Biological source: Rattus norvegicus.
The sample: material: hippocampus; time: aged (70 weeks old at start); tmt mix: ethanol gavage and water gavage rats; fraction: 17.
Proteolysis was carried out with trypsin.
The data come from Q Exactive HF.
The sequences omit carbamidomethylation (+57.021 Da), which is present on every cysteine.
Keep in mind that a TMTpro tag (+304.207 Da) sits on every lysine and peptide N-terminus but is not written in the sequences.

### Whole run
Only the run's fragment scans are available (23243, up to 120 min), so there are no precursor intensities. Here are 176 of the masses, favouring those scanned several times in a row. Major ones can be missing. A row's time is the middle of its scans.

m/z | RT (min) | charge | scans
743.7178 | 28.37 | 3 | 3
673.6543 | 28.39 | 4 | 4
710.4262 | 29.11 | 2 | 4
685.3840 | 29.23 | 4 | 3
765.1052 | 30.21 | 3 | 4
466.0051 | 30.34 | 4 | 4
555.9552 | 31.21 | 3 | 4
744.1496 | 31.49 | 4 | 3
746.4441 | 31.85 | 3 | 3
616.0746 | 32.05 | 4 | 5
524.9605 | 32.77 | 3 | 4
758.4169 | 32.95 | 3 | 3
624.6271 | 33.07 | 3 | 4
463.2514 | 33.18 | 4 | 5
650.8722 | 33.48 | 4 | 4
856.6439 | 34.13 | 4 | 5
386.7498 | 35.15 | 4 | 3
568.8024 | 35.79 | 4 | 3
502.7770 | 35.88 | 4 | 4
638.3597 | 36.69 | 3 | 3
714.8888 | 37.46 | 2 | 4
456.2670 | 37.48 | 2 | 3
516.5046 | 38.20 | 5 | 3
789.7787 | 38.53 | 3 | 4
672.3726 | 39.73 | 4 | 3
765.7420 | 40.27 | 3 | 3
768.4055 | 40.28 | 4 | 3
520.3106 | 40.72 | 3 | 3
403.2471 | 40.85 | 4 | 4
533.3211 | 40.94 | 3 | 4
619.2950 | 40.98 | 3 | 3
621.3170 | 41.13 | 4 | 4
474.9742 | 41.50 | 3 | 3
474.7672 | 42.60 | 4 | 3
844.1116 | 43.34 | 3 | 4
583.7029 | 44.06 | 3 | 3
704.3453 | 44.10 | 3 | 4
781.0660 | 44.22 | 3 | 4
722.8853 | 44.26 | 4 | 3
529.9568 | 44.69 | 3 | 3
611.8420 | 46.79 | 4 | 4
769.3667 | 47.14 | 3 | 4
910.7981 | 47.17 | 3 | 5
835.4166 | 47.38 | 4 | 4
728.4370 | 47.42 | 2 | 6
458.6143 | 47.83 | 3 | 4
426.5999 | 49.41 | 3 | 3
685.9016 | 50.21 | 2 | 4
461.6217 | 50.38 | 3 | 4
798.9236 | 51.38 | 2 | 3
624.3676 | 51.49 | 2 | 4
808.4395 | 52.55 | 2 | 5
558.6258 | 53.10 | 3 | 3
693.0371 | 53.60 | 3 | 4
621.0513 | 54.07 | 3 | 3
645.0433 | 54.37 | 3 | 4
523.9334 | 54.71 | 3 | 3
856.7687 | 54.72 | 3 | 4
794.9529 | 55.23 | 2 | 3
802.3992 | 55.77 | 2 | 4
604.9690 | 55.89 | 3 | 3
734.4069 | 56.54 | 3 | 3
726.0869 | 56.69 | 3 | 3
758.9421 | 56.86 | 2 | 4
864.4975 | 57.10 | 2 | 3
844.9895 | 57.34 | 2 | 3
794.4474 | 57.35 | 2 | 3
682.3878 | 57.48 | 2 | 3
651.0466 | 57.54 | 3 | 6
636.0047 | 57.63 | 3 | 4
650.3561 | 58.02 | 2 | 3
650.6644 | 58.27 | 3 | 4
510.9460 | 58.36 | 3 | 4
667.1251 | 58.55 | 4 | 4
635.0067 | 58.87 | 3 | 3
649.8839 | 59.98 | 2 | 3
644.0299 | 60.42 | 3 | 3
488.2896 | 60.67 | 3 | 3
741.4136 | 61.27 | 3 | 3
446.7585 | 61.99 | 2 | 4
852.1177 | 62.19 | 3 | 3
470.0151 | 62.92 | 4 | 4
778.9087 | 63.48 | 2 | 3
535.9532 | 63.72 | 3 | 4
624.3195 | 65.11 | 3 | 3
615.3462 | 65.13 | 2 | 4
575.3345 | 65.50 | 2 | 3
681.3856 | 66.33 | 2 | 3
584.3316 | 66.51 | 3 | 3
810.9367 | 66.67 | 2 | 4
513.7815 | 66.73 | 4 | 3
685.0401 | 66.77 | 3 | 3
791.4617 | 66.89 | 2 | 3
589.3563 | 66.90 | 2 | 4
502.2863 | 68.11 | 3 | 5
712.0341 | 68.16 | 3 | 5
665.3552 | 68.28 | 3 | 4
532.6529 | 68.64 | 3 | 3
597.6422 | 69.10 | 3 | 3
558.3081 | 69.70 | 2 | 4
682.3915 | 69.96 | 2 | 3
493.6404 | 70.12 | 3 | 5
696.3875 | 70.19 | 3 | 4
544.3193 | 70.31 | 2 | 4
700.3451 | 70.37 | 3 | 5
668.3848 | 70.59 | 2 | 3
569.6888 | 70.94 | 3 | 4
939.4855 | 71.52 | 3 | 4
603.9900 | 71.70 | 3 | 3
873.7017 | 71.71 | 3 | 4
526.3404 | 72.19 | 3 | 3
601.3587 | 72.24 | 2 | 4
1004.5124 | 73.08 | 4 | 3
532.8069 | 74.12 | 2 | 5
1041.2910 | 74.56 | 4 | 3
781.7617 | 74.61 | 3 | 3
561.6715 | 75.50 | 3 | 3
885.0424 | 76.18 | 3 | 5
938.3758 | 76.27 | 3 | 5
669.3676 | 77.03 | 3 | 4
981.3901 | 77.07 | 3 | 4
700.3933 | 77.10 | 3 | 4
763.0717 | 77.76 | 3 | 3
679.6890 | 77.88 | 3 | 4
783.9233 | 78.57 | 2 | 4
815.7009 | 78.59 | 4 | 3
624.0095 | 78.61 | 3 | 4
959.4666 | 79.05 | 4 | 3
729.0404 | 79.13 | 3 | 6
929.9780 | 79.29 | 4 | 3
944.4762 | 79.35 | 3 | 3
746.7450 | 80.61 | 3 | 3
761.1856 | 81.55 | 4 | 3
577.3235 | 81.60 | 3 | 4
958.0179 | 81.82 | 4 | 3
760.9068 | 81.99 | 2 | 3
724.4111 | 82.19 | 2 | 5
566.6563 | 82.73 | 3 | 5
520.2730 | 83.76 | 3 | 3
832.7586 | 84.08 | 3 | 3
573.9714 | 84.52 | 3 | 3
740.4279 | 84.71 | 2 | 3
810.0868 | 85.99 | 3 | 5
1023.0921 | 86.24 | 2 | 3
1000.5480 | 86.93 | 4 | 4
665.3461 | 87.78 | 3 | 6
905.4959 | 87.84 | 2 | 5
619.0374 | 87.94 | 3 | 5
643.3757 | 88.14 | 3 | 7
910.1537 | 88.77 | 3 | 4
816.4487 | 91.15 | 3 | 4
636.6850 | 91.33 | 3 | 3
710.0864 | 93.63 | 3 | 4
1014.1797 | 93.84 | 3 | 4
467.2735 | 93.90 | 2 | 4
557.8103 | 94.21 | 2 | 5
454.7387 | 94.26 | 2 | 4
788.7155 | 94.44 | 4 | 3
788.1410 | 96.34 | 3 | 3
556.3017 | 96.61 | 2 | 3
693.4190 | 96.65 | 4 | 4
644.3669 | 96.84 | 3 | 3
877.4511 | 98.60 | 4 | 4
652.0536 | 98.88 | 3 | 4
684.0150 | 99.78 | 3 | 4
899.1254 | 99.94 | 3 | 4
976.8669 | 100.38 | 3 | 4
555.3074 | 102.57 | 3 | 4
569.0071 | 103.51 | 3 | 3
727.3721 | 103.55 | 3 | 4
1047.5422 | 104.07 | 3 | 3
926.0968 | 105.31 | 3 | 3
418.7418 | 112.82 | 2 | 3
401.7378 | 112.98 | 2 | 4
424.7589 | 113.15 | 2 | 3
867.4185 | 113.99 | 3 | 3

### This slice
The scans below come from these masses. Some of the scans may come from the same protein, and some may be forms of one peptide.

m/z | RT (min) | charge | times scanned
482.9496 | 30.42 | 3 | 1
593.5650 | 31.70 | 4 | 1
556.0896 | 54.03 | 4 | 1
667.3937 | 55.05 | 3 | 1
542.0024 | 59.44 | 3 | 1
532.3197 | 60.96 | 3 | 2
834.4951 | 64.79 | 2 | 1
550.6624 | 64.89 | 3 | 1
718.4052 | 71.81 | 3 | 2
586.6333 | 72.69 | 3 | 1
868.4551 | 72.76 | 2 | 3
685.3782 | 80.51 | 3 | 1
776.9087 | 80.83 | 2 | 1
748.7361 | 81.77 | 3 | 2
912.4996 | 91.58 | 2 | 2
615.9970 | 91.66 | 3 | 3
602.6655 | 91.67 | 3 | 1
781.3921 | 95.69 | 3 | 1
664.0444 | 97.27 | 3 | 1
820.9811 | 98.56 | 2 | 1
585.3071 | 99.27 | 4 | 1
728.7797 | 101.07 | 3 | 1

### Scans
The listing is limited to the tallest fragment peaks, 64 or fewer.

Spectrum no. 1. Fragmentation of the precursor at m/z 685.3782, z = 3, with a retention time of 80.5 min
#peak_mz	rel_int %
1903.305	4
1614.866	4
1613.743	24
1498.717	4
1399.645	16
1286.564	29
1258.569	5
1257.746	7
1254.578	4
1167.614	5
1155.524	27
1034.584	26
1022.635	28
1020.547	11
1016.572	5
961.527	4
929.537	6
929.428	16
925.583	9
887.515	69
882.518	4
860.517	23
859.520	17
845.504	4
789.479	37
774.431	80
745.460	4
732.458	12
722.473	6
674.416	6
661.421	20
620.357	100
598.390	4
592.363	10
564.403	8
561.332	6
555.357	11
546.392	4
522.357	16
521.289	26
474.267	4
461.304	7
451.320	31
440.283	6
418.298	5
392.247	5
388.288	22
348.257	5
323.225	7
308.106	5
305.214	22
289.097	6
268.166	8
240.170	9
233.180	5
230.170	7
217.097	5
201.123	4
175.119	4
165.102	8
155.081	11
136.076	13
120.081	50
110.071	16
What each peak is: 451.320 y1 +K; 564.403 y2 +L; 661.421 y3 +D(-18.01); 732.458 y4 +A; 789.479 y5 +G; 860.517 y6 +A; 1020.547 y7 +C; 1167.614 y8 +F; 392.247 b1 +S; 521.289 b2 +E; 620.357 b3 +V; 774.431 b5 +PG; 887.515 b6 +I; 1034.584 b7 +F; 546.392 y2-18; 1016.572 b7-18; 592.363 a3; 859.520 a6; 155.081 int. PG; 268.166 int. PGI; 289.097 int. CAG; 308.106 int. FC; 120.081 imm(F); 305.214 tag ion
Rank 1: SEVPGIFCAGAD(-18.01)LK - good

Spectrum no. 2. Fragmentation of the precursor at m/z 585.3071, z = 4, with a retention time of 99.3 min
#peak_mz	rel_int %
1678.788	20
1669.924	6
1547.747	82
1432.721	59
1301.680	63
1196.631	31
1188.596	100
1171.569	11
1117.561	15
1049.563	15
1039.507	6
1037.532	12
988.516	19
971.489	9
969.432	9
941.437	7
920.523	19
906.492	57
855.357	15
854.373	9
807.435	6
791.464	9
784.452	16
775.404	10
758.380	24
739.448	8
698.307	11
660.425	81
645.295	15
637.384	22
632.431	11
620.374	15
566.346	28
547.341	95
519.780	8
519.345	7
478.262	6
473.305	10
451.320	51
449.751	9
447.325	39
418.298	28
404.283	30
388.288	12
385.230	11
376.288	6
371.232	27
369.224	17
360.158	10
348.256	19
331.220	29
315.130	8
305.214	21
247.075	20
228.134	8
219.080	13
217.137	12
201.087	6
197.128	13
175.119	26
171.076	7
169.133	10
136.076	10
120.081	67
What each peak is: 175.119 y1 +R; 331.220 y2 +R; 775.404 y6; 988.516 y8 +NV; 1117.561 y9 +E; 1188.596 y10 +A; 1301.680 y11 +I; 1432.721 y12 +M; 1547.747 y13 +D; 1678.788 y14 +M; 418.298 b1 +L; 547.341 b2 +E; 660.425 b3 +L; 791.464 b4 +M; 906.492 b5 +D; 1037.532 b6 +M; 645.295 y5-17; 758.380 y6-17; 971.489 y8-17; 1171.569 y10-17; 519.345 a2; 632.431 a3; 201.087 int. AE; 219.080 int. MD-28; 247.075 int. MD; 315.130 int. AEN; 360.158 int. LMD; 305.214 tag ion
Rank 1: LELMDMIAENVLSEDRR - firm

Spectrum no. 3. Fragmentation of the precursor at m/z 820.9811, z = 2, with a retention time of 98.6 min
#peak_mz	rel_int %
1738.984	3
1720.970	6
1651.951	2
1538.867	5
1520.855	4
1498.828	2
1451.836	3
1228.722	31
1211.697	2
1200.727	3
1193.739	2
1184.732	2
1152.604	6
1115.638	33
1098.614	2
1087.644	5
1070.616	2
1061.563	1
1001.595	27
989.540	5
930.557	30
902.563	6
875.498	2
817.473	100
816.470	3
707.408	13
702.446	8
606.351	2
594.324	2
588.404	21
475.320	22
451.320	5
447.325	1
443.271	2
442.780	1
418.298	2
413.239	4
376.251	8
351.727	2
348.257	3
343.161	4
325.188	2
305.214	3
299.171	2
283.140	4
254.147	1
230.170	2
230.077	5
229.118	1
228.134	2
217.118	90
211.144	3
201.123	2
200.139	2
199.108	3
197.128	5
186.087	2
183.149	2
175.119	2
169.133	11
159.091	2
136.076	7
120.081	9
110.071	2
What each peak is: 217.118 y2 +PT; 413.239 y4 +PV; 376.251 b1 +A; 475.320 b2 +V; 588.404 b3 +I; 702.446 b4 +N; 817.473 b5 +D; 930.557 b6 +I; 1001.595 b7 +A; 1115.638 b8 +N; 1228.722 b9 +L; 199.108 y2-18; 1098.614 b8-17; 1211.697 b9-17; 348.257 a1; 447.325 a2; 902.563 a6; 1087.644 a8; 1200.727 a9; 169.133 int. PV-28; 183.149 int. LP-28; 186.087 int. AN; 197.128 int. PV; 200.139 int. IN-28; 201.123 int. DI-28; 211.144 int. LP; 228.134 int. IN; 229.118 int. DI; 230.077 int. ND; 299.171 int. IAN; 325.188 int. NLP; 343.161 int. IND; 305.214 tag ion
Rank 1: AVINDIANLPVPT - firm

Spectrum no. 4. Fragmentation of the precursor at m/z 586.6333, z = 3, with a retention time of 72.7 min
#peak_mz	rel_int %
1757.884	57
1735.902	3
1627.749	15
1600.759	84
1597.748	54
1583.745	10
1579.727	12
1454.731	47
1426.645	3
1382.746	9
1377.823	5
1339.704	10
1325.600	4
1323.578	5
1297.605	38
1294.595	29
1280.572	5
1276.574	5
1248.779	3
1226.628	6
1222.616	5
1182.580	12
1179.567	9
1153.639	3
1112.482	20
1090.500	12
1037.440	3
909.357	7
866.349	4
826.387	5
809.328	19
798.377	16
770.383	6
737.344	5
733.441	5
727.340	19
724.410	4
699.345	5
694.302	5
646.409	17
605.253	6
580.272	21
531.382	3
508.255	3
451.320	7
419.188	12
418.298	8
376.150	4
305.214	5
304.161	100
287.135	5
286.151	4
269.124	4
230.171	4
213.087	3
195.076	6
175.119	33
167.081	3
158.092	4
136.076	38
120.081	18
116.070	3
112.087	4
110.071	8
What each peak is: 175.119 y1 +R; 304.161 y2 +E; 419.188 y3 +D; 605.253 y5 +AD; 1112.482 y10; 418.298 b1 +I; 531.382 b2 +L; 646.409 b3 +D; 733.441 b4 +S; 1153.639 b8; 1339.704 b10 +AD; 1454.731 b11 +D; 158.092 y1-17; 286.151 y2-18; 287.135 y2-17; 909.357 y8-17; 1323.578 y12-17; 1757.884 p; 112.087 imm(R-17); 305.214 tag ion
Rank 1: ILDSVGIEADDER + a sodium ion in place of a proton (+21.982 Da) (site open) - good

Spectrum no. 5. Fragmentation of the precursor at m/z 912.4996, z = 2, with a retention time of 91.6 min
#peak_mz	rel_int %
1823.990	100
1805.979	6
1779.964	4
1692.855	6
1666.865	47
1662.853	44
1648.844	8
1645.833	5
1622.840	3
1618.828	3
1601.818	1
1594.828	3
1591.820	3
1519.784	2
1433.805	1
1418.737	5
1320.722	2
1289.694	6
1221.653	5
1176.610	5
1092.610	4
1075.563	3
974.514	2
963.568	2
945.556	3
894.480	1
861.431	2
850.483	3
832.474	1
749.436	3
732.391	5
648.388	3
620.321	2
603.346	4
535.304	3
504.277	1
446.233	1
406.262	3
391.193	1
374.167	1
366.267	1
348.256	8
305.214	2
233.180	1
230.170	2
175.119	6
What each peak is: 175.119 y1 +R; 391.193 y3 +SE; 504.277 y4 +L; 603.346 y5 +V; 732.391 y6 +E; 861.431 y7 +E; 974.514 y8 +L; 1075.563 y9 +T; 1176.610 y10 +T; 1289.694 y11 +L; 1418.737 y12 +E; 406.262 b1 +T; 535.304 b2 +E; 648.388 b3 +L; 749.436 b4 +T; 850.483 b5 +T; 963.568 b6 +L; 1092.610 b7 +E; 1221.653 b8 +E; 1320.722 b9 +V; 1433.805 b10 +L; 374.167 y3-17; 832.474 b5-18; 945.556 b6-18; 1823.990 p; 305.214 tag ion
Rank 1: TELTTLEEVLSER - firm

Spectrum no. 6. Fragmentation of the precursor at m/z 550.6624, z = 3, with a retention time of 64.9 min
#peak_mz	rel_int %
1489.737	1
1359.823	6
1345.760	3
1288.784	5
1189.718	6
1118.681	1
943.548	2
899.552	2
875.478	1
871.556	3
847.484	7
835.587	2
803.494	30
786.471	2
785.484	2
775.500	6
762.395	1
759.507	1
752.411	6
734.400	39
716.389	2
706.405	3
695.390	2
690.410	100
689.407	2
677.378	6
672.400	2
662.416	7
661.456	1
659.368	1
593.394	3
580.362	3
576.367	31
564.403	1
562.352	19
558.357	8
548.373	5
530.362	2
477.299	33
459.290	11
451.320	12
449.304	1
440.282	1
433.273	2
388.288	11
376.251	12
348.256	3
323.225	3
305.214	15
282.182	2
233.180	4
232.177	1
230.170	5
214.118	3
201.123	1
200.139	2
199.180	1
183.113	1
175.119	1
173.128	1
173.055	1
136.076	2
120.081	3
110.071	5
What each peak is: no ion series assigned
Rank 1: none found

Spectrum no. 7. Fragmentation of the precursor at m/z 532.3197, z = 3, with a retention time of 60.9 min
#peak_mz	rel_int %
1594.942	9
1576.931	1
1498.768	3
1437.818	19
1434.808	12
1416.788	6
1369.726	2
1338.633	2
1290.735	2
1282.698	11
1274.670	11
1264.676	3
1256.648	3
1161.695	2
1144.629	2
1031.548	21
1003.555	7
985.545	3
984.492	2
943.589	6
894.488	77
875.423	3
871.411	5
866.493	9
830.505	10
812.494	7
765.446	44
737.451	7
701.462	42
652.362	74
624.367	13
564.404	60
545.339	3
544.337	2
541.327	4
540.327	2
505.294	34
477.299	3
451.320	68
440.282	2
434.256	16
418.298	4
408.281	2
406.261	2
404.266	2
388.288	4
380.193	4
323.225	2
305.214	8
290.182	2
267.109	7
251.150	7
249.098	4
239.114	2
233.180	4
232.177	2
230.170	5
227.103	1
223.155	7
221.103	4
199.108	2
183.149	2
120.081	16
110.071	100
What each peak is: 451.320 y1 +K; 564.404 y2 +L; 701.462 y3 +H; 830.505 y4 +E; 943.589 y5 +L; 1161.695 y7 +AF; 434.256 b1 +E; 505.294 b2 +A; 652.362 b3 +F; 765.446 b4 +L; 894.488 b5 +E; 1031.548 b6 +H; 1144.629 b7 +L; 812.494 y4-18; 406.261 a1; 477.299 a2; 624.367 a3; 737.451 a4; 866.493 a5; 1003.555 a6; 1594.942 p; 223.155 int. HL-28; 239.114 int. EH-28; 249.098 int. EH-18; 251.150 int. HL; 267.109 int. EH; 380.193 int. LEH; 110.071 imm(H); 120.081 imm(F); 305.214 tag ion
Rank 1: EAFLEHLK - firm

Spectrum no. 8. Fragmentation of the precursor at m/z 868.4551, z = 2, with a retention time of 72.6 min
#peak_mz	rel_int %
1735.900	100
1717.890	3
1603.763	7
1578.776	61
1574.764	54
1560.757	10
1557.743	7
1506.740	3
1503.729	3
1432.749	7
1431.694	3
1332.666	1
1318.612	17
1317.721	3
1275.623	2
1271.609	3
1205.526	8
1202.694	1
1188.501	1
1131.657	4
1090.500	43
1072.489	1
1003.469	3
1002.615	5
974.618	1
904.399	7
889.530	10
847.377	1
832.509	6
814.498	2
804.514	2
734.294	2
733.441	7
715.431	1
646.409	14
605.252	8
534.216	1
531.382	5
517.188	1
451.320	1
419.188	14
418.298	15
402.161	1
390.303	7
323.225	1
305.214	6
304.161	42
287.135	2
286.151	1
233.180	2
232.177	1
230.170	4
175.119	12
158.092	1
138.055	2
Relative to scan 4, the neutral mass is about 21.98 Da lighter. The peaks in common include scan 4's b1, b2, b3, b4, y1, y2, y3 and y5. Moved by the same mass: that scan's b8 to 1131.657, b10 to 1317.721, b11 to 1432.749, y10 to 1090.500.
What each peak is: 175.119 y1 +R; 304.161 y2 +E; 419.188 y3 +D; 534.216 y4 +D; 605.252 y5 +A; 734.294 y6 +E; 847.377 y7 +I; 904.399 y8 +G; 1003.469 y9 +V; 1090.500 y10 +S; 1205.526 y11 +D; 1318.612 y12 +L; 418.298 b1 +I; 531.382 b2 +L; 646.409 b3 +D; 733.441 b4 +S; 832.509 b5 +V; 889.530 b6 +G; 1002.615 b7 +I; 1131.657 b8 +E; 1202.694 b9 +A; 1317.721 b10 +D; 1432.749 b11 +D; 158.092 y1-17; 286.151 y2-18; 287.135 y2-17; 402.161 y3-17; 517.188 y4-17; 1072.489 y10-18; 1188.501 y11-17; 715.431 b4-18; 814.498 b5-18; 390.303 a1; 804.514 a5; 974.618 a7; 1735.900 p; 305.214 tag ion
Rank 1: ILDSVGIEADDER - firm

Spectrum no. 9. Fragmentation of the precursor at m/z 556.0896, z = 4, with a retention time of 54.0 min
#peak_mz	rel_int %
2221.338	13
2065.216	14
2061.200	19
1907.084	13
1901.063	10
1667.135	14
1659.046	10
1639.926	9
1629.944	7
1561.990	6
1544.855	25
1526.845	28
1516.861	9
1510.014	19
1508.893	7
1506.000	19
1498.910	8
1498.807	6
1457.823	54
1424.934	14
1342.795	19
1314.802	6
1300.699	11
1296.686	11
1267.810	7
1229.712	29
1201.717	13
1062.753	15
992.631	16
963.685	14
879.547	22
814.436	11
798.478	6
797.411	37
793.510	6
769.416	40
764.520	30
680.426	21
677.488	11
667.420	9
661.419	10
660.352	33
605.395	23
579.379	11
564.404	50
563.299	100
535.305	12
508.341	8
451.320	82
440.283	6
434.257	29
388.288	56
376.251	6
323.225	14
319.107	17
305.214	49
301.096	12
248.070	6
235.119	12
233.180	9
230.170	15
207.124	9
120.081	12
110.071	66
What each peak is: 451.320 y1 +K; 564.404 y2 +L; 677.488 y3 +L; 764.520 y4 +S; 879.547 y5 +D; 992.631 y6 +L; 1424.934 y7 +K; 1561.990 y8 +H; 1659.046 y9 +P; 434.257 b1 +E; 563.299 b2 +E; 660.352 b3 +P; 797.411 b4 +H; 1229.712 b5 +K; 1342.795 b6 +L; 1457.823 b7 +D; 1544.855 b8 +S; 1526.845 b8-18; 1639.926 b9-18; 535.305 a2; 769.416 a4; 1201.717 a5; 1314.802 a6; 1516.861 a8; 2221.338 p; 207.124 int. PH-28; 235.119 int. PH; 661.419 int. KLD; 667.420 int. PHK; 798.478 int. HKLD; 110.071 imm(H); 305.214 tag ion
Rank 1: EEPHKLDSLLK - firm

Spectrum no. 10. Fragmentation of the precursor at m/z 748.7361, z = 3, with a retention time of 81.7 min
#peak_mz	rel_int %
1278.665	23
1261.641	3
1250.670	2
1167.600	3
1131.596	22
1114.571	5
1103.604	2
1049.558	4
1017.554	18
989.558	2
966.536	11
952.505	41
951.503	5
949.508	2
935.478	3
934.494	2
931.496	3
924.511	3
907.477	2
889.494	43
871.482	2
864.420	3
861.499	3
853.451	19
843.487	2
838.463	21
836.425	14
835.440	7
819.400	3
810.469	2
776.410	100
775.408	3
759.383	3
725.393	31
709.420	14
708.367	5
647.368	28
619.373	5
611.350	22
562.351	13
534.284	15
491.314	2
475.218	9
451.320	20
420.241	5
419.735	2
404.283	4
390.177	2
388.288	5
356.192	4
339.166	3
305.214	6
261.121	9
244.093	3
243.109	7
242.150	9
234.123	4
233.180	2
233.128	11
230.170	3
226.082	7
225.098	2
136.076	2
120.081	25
What each peak is: 451.320 y1 +K; 611.350 y2 +C; 725.393 y3 +N; 853.451 y4 +Q; 966.536 y5 +L; 420.241 b1 +D; 534.284 b2 +N; 647.368 b3 +L; 776.410 b4 +E; 889.494 b5 +L; 1017.554 b6 +Q; 1131.596 b7 +N; 1278.665 b8 +F; 708.367 y3-17; 835.440 y4-18; 836.425 y4-17; 949.508 y5-17; 759.383 b4-17; 871.482 b5-18; 1114.571 b7-17; 1261.641 b8-17; 619.373 a3; 861.499 a5; 989.558 a6; 1103.604 a7; 1250.670 a8; 242.150 int. LQ; 243.109 int. QN; 356.192 int. LQN; 390.177 int. QNF; 120.081 imm(F); 305.214 tag ion
Rank 1: DNLELQNFLQNCK - firm

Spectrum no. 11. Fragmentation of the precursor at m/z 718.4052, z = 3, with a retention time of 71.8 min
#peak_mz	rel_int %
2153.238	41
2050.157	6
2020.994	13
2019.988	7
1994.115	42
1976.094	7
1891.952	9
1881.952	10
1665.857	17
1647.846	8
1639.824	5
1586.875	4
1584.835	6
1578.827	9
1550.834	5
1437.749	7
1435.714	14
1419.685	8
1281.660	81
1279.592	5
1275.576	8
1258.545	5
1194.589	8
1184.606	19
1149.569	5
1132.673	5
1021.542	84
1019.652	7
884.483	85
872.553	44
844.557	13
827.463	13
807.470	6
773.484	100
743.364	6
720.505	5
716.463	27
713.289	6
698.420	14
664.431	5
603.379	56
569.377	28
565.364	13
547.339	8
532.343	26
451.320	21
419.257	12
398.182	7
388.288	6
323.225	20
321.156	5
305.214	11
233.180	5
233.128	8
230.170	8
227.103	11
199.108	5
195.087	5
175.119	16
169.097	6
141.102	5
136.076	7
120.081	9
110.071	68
What each peak is: 175.119 y1 +R; 569.377 y5; 698.420 y6 +E; 827.463 y7 +E; 884.483 y8 +G; 1021.542 y9 +H; 1184.606 y10 +Y; 1281.660 y11 +P; 1437.749 y13 +GV; 1550.834 y14 +L; 419.257 b1 +N; 532.343 b2 +L; 603.379 b3 +A; 716.463 b4 +L; 773.484 b5 +G; 872.553 b6 +V; 1132.673 b8 +PY; 1584.835 b12; 844.557 a6; 195.087 int. HG; 199.108 int. EP-28; 227.103 int. EP; 398.182 int. PYH; 713.289 int. PYHGEE; 110.071 imm(H); 136.076 imm(Y); 305.214 tag ion
Rank 1: NLALGVPYHGEEPLALR - firm

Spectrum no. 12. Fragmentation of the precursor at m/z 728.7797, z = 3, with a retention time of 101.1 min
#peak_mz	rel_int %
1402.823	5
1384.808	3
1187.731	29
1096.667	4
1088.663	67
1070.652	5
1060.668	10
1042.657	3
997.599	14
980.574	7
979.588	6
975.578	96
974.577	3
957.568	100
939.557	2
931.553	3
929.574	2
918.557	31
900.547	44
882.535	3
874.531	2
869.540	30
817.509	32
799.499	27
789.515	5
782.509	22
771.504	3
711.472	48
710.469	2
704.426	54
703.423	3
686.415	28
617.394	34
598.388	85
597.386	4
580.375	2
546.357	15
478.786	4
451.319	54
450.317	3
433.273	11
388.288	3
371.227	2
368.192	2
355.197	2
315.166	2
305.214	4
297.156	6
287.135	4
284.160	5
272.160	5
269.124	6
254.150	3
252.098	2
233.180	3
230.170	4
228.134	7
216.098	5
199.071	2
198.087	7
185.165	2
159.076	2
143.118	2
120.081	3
What each peak is: 451.319 y1 +K; 598.388 y2 +F; 711.472 y3 +L; 782.509 y4 +A; 869.540 y5 +S; 997.599 y6 +Q; 1096.667 y7 +V; 433.273 b1 +Q; 546.357 b2 +I; 617.394 b3 +A; 704.426 b4 +S; 817.509 b5 +L; 918.557 b6 +T; 975.578 b7 +G; 1088.663 b8 +L; 1187.731 b9 +V; 1402.823 b11 +QS; 580.375 y2-18; 979.588 y6-18; 980.574 y6-17; 686.415 b4-18; 799.499 b5-18; 900.547 b6-18; 957.568 b7-18; 1070.652 b8-18; 1384.808 b11-18; 789.515 a5; 1060.668 a8; 159.076 int. AS; 198.087 int. QS-18; 216.098 int. QS; 228.134 int. VQ; 254.150 int. IAS-18; 269.124 int. QSA-18; 272.160 int. IAS; 287.135 int. QSA; 297.156 int. VQS-18; 315.166 int. VQS; 371.227 int. TGLV; 120.081 imm(F); 305.214 tag ion
Rank 1: QIASLTGLVQSALFK - firm

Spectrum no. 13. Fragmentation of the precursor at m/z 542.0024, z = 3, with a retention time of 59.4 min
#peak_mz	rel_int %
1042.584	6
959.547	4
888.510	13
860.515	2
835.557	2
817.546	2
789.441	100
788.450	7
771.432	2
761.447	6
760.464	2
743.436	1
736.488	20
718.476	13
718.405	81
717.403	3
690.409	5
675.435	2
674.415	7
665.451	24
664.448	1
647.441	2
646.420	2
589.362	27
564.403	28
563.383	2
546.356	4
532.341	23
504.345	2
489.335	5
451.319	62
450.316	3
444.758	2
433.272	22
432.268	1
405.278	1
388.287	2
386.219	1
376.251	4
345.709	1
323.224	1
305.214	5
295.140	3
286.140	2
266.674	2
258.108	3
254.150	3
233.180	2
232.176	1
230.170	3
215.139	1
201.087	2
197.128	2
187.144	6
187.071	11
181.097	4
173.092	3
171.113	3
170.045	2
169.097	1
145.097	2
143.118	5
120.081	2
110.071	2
What each peak is: 451.319 y1 +K; 564.403 y2 +L; 665.451 y3 +T; 736.488 y4 +A; 835.557 y5 +V; 433.272 b1 +Q; 532.341 b2 +V; 589.362 b3 +G; 718.405 b4 +E; 789.441 b5 +A; 888.510 b6 +V; 959.547 b7 +A; 647.441 y3-18; 718.476 y4-18; 817.546 y5-18; 771.432 b5-18; 1042.584 b8-18; 405.278 a1; 504.345 a2; 690.409 a4; 761.447 a5; 860.515 a6; 143.118 int. AV-28; 145.097 int. AT-28; 171.113 int. AV; 173.092 int. AT; 187.071 int. GE; 187.144 int. TL-28; 197.128 int. TL-18; 201.087 int. EA; 215.139 int. TL; 258.108 int. GEA; 286.140 int. VGE; 305.214 tag ion
Rank 1: QVGEAVATLK - firm

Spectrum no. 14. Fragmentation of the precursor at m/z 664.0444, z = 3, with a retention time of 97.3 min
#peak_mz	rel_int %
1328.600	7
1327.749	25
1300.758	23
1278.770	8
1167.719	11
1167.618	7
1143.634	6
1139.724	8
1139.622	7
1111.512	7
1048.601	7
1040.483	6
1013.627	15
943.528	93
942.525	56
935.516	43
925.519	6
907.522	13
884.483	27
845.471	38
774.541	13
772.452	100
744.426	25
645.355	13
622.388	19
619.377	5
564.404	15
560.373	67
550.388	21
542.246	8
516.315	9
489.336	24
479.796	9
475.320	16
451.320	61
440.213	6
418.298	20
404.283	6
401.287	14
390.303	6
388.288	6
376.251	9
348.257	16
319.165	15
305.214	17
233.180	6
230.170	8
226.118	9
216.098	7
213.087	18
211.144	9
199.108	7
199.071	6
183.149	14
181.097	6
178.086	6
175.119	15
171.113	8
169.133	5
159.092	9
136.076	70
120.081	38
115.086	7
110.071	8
What each peak is: 175.119 y1 +R; 401.287 y3 +IL; 516.315 y4 +D; 645.355 y5 +E; 744.426 y6 +V; 845.471 y7 +T; 942.525 y8 +P; 418.298 b1 +I; 489.336 b2 +A; 560.373 b3 +A; 772.452 b5 +PD; 935.516 b6 +Y; 1048.601 b7 +I; 1327.749 b10-18; 390.303 a1; 907.522 a6; 171.113 int. PT-28; 181.097 int. PT-18; 183.149 int. IP-28; 199.108 int. PT; 211.144 int. IP; 213.087 int. PD; 542.246 int. PTVED; 136.076 imm(Y); 305.214 tag ion
Rank 1: IAAPDYIPTVEDILR - firm

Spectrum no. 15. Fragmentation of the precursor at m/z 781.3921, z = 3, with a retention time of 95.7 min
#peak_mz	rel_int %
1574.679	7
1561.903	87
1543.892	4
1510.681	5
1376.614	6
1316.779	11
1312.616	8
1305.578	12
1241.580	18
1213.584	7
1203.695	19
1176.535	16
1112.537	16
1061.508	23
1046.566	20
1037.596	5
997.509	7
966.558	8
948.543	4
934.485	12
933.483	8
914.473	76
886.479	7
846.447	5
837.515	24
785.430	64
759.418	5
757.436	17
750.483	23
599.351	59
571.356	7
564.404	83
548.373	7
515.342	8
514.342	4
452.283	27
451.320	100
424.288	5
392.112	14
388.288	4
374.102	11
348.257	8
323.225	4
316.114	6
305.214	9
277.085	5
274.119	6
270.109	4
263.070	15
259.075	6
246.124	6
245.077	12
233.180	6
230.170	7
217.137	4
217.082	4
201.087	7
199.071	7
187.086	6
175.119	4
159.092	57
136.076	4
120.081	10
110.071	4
What each peak is: 451.320 y1 +K; 564.404 y2 +I; 750.483 y3 +W; 837.515 y4 +S; 966.558 y5 +E; 1037.596 y6 +A; 452.283 b1 +F; 599.351 b2 +F; 785.430 b3 +W; 914.473 b4 +E; 1061.508 b5 +M(+15.99); 1176.535 b6 +D; 1305.578 b7 +E; 1376.614 b8 +A; 948.543 y5-18; 997.509 b5-64; 1112.537 b6-64; 1241.580 b7-64; 1312.616 b8-64; 1574.679 b10-18; 424.288 a1; 571.356 a2; 757.436 a3; 886.479 a4; 199.071 int. ES-18; 201.087 int. EA; 217.082 int. ES; 245.077 int. DE; 246.124 int. SW-28; 259.075 int. EM(+15.99)-18; 263.070 int. M(+15.99)D; 274.119 int. SW; 277.085 int. EM(+15.99); 316.114 int. DEA; 374.102 int. EM(+15.99)D-18; 392.112 int. EM(+15.99)D; 120.081 imm(F); 159.092 imm(W); 305.214 tag ion
Rank 1: FFWEM(+15.99)DEAESWIK - firm

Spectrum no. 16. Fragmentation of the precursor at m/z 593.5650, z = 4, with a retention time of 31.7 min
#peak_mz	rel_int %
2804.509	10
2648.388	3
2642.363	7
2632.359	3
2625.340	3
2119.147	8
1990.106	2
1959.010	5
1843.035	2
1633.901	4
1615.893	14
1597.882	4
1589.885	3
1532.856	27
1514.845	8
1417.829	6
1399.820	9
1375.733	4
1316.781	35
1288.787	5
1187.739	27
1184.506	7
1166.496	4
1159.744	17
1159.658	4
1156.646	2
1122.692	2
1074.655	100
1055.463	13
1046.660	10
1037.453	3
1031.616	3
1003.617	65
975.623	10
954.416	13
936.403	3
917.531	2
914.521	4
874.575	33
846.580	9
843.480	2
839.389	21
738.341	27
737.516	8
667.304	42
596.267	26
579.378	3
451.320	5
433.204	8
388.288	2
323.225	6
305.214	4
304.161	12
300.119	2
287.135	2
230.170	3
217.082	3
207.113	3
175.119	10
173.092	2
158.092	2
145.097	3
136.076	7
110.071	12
What each peak is: 175.119 y1 +R; 304.161 y2 +E; 433.204 y3 +E; 596.267 y4 +Y; 667.304 y5 +A; 738.341 y6 +A; 839.389 y7 +T; 954.416 y8 +D; 1055.463 y9 +T; 1184.506 y10 +E; 737.516 b1 +K; 874.575 b2 +H; 1003.617 b3 +E; 1074.655 b4 +A; 1187.739 b5 +I; 1316.781 b6 +E; 1417.829 b7 +T; 1532.856 b8 +D; 1633.901 b9 +T; 158.092 y1-17; 287.135 y2-17; 936.403 y8-18; 1037.453 y9-18; 1166.496 y10-18; 1399.820 b7-18; 1514.845 b8-18; 1615.893 b9-18; 846.580 a2; 975.623 a3; 1046.660 a4; 1159.744 a5; 1288.787 a6; 145.097 int. TA-28; 173.092 int. TA; 217.082 int. TD; 110.071 imm(H); 136.076 imm(Y); 305.214 tag ion
Rank 1: KHEAIETDTAAYEER - firm

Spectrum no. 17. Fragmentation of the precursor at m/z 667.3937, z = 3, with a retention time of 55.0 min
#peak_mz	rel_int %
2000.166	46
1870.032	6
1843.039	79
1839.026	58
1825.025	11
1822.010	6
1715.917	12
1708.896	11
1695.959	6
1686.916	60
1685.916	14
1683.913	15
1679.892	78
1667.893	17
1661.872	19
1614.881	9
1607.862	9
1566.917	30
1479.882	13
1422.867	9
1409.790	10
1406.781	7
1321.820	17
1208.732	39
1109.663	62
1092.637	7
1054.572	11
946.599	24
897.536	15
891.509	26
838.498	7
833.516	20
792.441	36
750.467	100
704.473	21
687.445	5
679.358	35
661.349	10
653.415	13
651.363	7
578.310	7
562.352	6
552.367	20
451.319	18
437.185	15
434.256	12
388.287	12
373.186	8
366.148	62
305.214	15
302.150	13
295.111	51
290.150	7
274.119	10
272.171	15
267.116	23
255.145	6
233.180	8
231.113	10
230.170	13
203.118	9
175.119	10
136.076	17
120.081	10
What each peak is: 175.119 y1 +R; 272.171 y2 +P; 704.473 y3 +K; 833.516 y4 +E; 946.599 y5 +I; 1109.663 y6 +Y; 1208.732 y7 +V; 1321.820 y8 +L; 1422.867 y9 +T; 1479.882 y10 +G; 1566.917 y11 +S; 434.256 b1 +E; 578.310 b3 +SG; 679.358 b4 +T; 792.441 b5 +L; 891.509 b6 +V; 1054.572 b7 +Y; 255.145 y2-17; 687.445 y3-17; 1092.637 y6-17; 661.349 b4-18; 651.363 a4; 2000.166 p; 838.498 int. YIEK; 136.076 imm(Y); 305.214 tag ion
Rank 1: ESGTLVYIEKPR - firm

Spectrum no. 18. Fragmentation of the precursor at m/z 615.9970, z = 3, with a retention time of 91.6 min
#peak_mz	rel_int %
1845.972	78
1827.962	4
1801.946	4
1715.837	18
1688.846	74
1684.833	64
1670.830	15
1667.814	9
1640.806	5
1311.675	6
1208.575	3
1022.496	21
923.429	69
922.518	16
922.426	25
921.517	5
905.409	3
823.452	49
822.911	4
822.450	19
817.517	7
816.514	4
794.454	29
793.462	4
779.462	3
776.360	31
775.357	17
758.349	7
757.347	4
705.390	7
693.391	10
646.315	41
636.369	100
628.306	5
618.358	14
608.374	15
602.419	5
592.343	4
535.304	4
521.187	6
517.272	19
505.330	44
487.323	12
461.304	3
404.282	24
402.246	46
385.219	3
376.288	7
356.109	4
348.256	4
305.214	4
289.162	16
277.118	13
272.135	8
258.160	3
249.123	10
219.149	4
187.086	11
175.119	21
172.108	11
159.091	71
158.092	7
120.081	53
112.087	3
What each peak is: no ion series assigned
Rank 1: no confident match

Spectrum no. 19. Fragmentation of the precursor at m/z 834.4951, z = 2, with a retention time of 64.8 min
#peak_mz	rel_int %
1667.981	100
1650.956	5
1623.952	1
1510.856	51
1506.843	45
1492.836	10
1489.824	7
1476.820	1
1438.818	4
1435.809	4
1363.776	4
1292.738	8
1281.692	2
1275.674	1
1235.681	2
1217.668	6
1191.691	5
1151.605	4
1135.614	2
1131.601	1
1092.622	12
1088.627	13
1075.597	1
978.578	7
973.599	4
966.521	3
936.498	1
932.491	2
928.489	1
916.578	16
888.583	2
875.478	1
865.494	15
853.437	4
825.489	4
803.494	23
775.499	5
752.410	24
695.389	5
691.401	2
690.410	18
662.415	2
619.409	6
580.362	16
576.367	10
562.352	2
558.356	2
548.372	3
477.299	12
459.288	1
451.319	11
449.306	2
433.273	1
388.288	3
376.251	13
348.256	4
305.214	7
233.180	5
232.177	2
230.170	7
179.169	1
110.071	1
What each peak is: 451.319 y1 +K; 580.362 y2 +E; 695.389 y3 +D; 752.410 y4 +G; 865.494 y5 +L; 978.578 y6 +L; 1092.622 y7 +N; 1191.691 y8 +V; 1292.738 y9 +T; 376.251 b1 +A; 477.299 b2 +T; 576.367 b3 +V; 690.410 b4 +N; 803.494 b5 +L; 916.578 b6 +L; 973.599 b7 +G; 1088.627 b8 +D; 1217.668 b9 +E; 562.352 y2-18; 1075.597 y7-17; 459.288 b2-18; 558.356 b3-18; 348.256 a1; 449.306 a2; 548.372 a3; 662.415 a4; 775.499 a5; 888.583 a6; 825.489 p-18^2; 1667.981 p; 305.214 tag ion
Rank 1: ATVNLLGDEK - firm

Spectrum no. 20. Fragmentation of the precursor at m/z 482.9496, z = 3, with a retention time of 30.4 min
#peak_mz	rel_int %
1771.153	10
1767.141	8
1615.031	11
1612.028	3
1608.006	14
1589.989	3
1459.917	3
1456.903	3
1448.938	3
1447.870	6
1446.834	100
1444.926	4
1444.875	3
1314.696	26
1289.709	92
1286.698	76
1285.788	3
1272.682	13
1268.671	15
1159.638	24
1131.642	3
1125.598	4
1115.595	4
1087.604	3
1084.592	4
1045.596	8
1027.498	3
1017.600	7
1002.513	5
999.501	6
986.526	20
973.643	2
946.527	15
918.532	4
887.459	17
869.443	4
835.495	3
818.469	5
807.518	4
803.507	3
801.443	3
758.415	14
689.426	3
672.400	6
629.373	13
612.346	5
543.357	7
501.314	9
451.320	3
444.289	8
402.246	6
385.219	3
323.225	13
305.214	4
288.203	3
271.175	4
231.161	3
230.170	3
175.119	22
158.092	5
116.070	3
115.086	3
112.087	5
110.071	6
What each peak is: 175.119 y1 +R; 288.203 y2 +L; 402.246 y3 +N; 501.314 y4 +V; 629.373 y5 +Q; 758.415 y6 +E; 887.459 y7 +E; 986.526 y8 +V; 231.161 b1^2 +R; 689.426 b3 +VE; 818.469 b4 +E; 946.527 b5 +Q; 1045.596 b6 +V; 1159.638 b7 +N; 158.092 y1-17; 271.175 y2-17; 385.219 y3-17; 612.346 y5-17; 869.443 y7-18; 543.357 b2-17; 672.400 b3-17; 801.443 b4-17; 918.532 a5; 1017.600 a6; 1131.642 a7; 1446.834 p; 112.087 imm(R-17); 305.214 tag ion
Rank 1: RVEEQVNLR - firm

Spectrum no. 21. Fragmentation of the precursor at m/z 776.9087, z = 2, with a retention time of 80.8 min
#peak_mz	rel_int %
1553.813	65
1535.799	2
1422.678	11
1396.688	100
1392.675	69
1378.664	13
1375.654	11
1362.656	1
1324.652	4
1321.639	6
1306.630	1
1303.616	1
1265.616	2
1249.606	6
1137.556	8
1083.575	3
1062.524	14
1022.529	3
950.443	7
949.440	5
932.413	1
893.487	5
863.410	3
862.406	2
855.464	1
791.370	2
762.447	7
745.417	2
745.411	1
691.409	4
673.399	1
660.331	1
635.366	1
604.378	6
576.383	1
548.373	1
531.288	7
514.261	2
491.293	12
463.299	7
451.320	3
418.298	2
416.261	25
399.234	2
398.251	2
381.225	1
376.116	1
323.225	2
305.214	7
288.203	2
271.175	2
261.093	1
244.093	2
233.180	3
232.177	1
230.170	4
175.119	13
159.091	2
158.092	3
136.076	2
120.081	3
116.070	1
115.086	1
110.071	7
What each peak is: 175.119 y1 +R; 288.203 y2 +L; 416.261 y3 +Q; 531.288 y4 +D; 660.331 y5 +E; 791.370 y6 +M; 862.406 y7 +A; 949.440 y8 +S; 1062.524 y9 +I; 491.293 b1 +W; 604.378 b2 +I; 691.409 b3 +S; 762.447 b4 +A; 893.487 b5 +M; 1022.529 b6 +E; 1137.556 b7 +D; 1265.616 b8 +Q; 158.092 y1-17; 271.175 y2-17; 398.251 y3-18; 399.234 y3-17; 514.261 y4-17; 932.413 y8-17; 673.399 b3-18; 463.299 a1; 576.383 a2; 376.116 int. MED; 159.091 imm(W); 305.214 tag ion
Rank 1: WISAMEDQLR - firm

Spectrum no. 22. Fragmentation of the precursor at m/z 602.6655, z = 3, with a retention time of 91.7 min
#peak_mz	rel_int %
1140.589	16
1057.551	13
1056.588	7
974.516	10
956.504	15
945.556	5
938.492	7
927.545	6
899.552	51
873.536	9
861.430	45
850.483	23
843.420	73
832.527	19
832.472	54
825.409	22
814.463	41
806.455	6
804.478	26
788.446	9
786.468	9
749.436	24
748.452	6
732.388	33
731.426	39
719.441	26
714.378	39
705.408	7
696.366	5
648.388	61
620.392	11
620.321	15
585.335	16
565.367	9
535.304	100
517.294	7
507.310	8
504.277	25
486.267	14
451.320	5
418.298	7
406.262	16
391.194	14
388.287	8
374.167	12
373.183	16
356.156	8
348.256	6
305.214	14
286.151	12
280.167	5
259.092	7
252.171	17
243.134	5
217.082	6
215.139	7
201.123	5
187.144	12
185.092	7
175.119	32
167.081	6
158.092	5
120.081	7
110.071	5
What each peak is: no ion series assigned
Rank 1: no confident match

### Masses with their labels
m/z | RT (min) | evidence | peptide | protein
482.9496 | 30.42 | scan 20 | RVEEQVNLR | Spectrin beta chain (A6HCB4)
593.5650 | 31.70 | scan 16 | KHEAIETDTAAYEER | Spectrin beta chain (A6HCB4)
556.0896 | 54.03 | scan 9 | EEPHKLDSLLK | Etl4
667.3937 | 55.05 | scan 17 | ESGTLVYIEKPR | Etl4
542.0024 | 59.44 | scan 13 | QVGEAVATLK | Etl4
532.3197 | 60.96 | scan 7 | EAFLEHLK | Etl4
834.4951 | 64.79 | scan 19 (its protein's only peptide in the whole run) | ATVNLLGDEK | Reep5 (rests on one peptide)
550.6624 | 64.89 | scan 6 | no label | -
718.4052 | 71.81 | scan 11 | NLALGVPYHGEEPLALR | Spectrin beta chain (A6HCB4)
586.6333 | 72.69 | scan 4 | ILDSVGIEADDER, carrying a sodium ion in place of a proton (+21.982 Da) at an undetermined site | Rplp2
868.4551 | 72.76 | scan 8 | ILDSVGIEADDER | Rplp2
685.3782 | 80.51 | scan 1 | SEVPGIFCAGAD(-18.01)LK | Auh
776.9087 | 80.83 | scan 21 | WISAMEDQLR | Spectrin beta chain (A6HCB4)
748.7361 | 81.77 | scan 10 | DNLELQNFLQNCK | Spectrin beta chain (A6HCB4)
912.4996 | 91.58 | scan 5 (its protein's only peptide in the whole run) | TELTTLEEVLSER | Ttyh1 (rests on one peptide)
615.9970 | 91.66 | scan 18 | no label | -
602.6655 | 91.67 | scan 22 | no label | -
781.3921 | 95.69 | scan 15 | FFWEM(+15.99)DEAESWIK | Spectrin beta chain (A6HCB4)
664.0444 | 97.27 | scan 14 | IAAPDYIPTVEDILR | Gnaz
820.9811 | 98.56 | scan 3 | AVINDIANLPVPT | Auh
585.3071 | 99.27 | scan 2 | LELMDMIAENVLSEDRR | Vps33a
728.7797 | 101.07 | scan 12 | QIASLTGLVQSALFK | Etl4

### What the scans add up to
- Scans 1 and 3: 2 peptides of Methylglutaconyl-CoA hydratase, mitochondrial (Auh, F1LU71). These scans cover residues 107-120 and 139-151 of its 315 residues.
- Scans 7, 9, 12, 13 and 17: 5 peptides of Enhancer trap locus 4 (Etl4, A0A8I6GEH8). These scans cover residues 143-150, 566-577, 621-635, 812-821 and 847-857 of its 1992 residues.
- Scans 10, 11, 15, 16, 20 and 21: 6 peptides of Spectrin beta chain (LOC314251, A6HCB4). These scans cover residues 463-477, 642-654, 1272-1284, 1394-1403, 1433-1441 and 2242-2258 of its 2347 residues.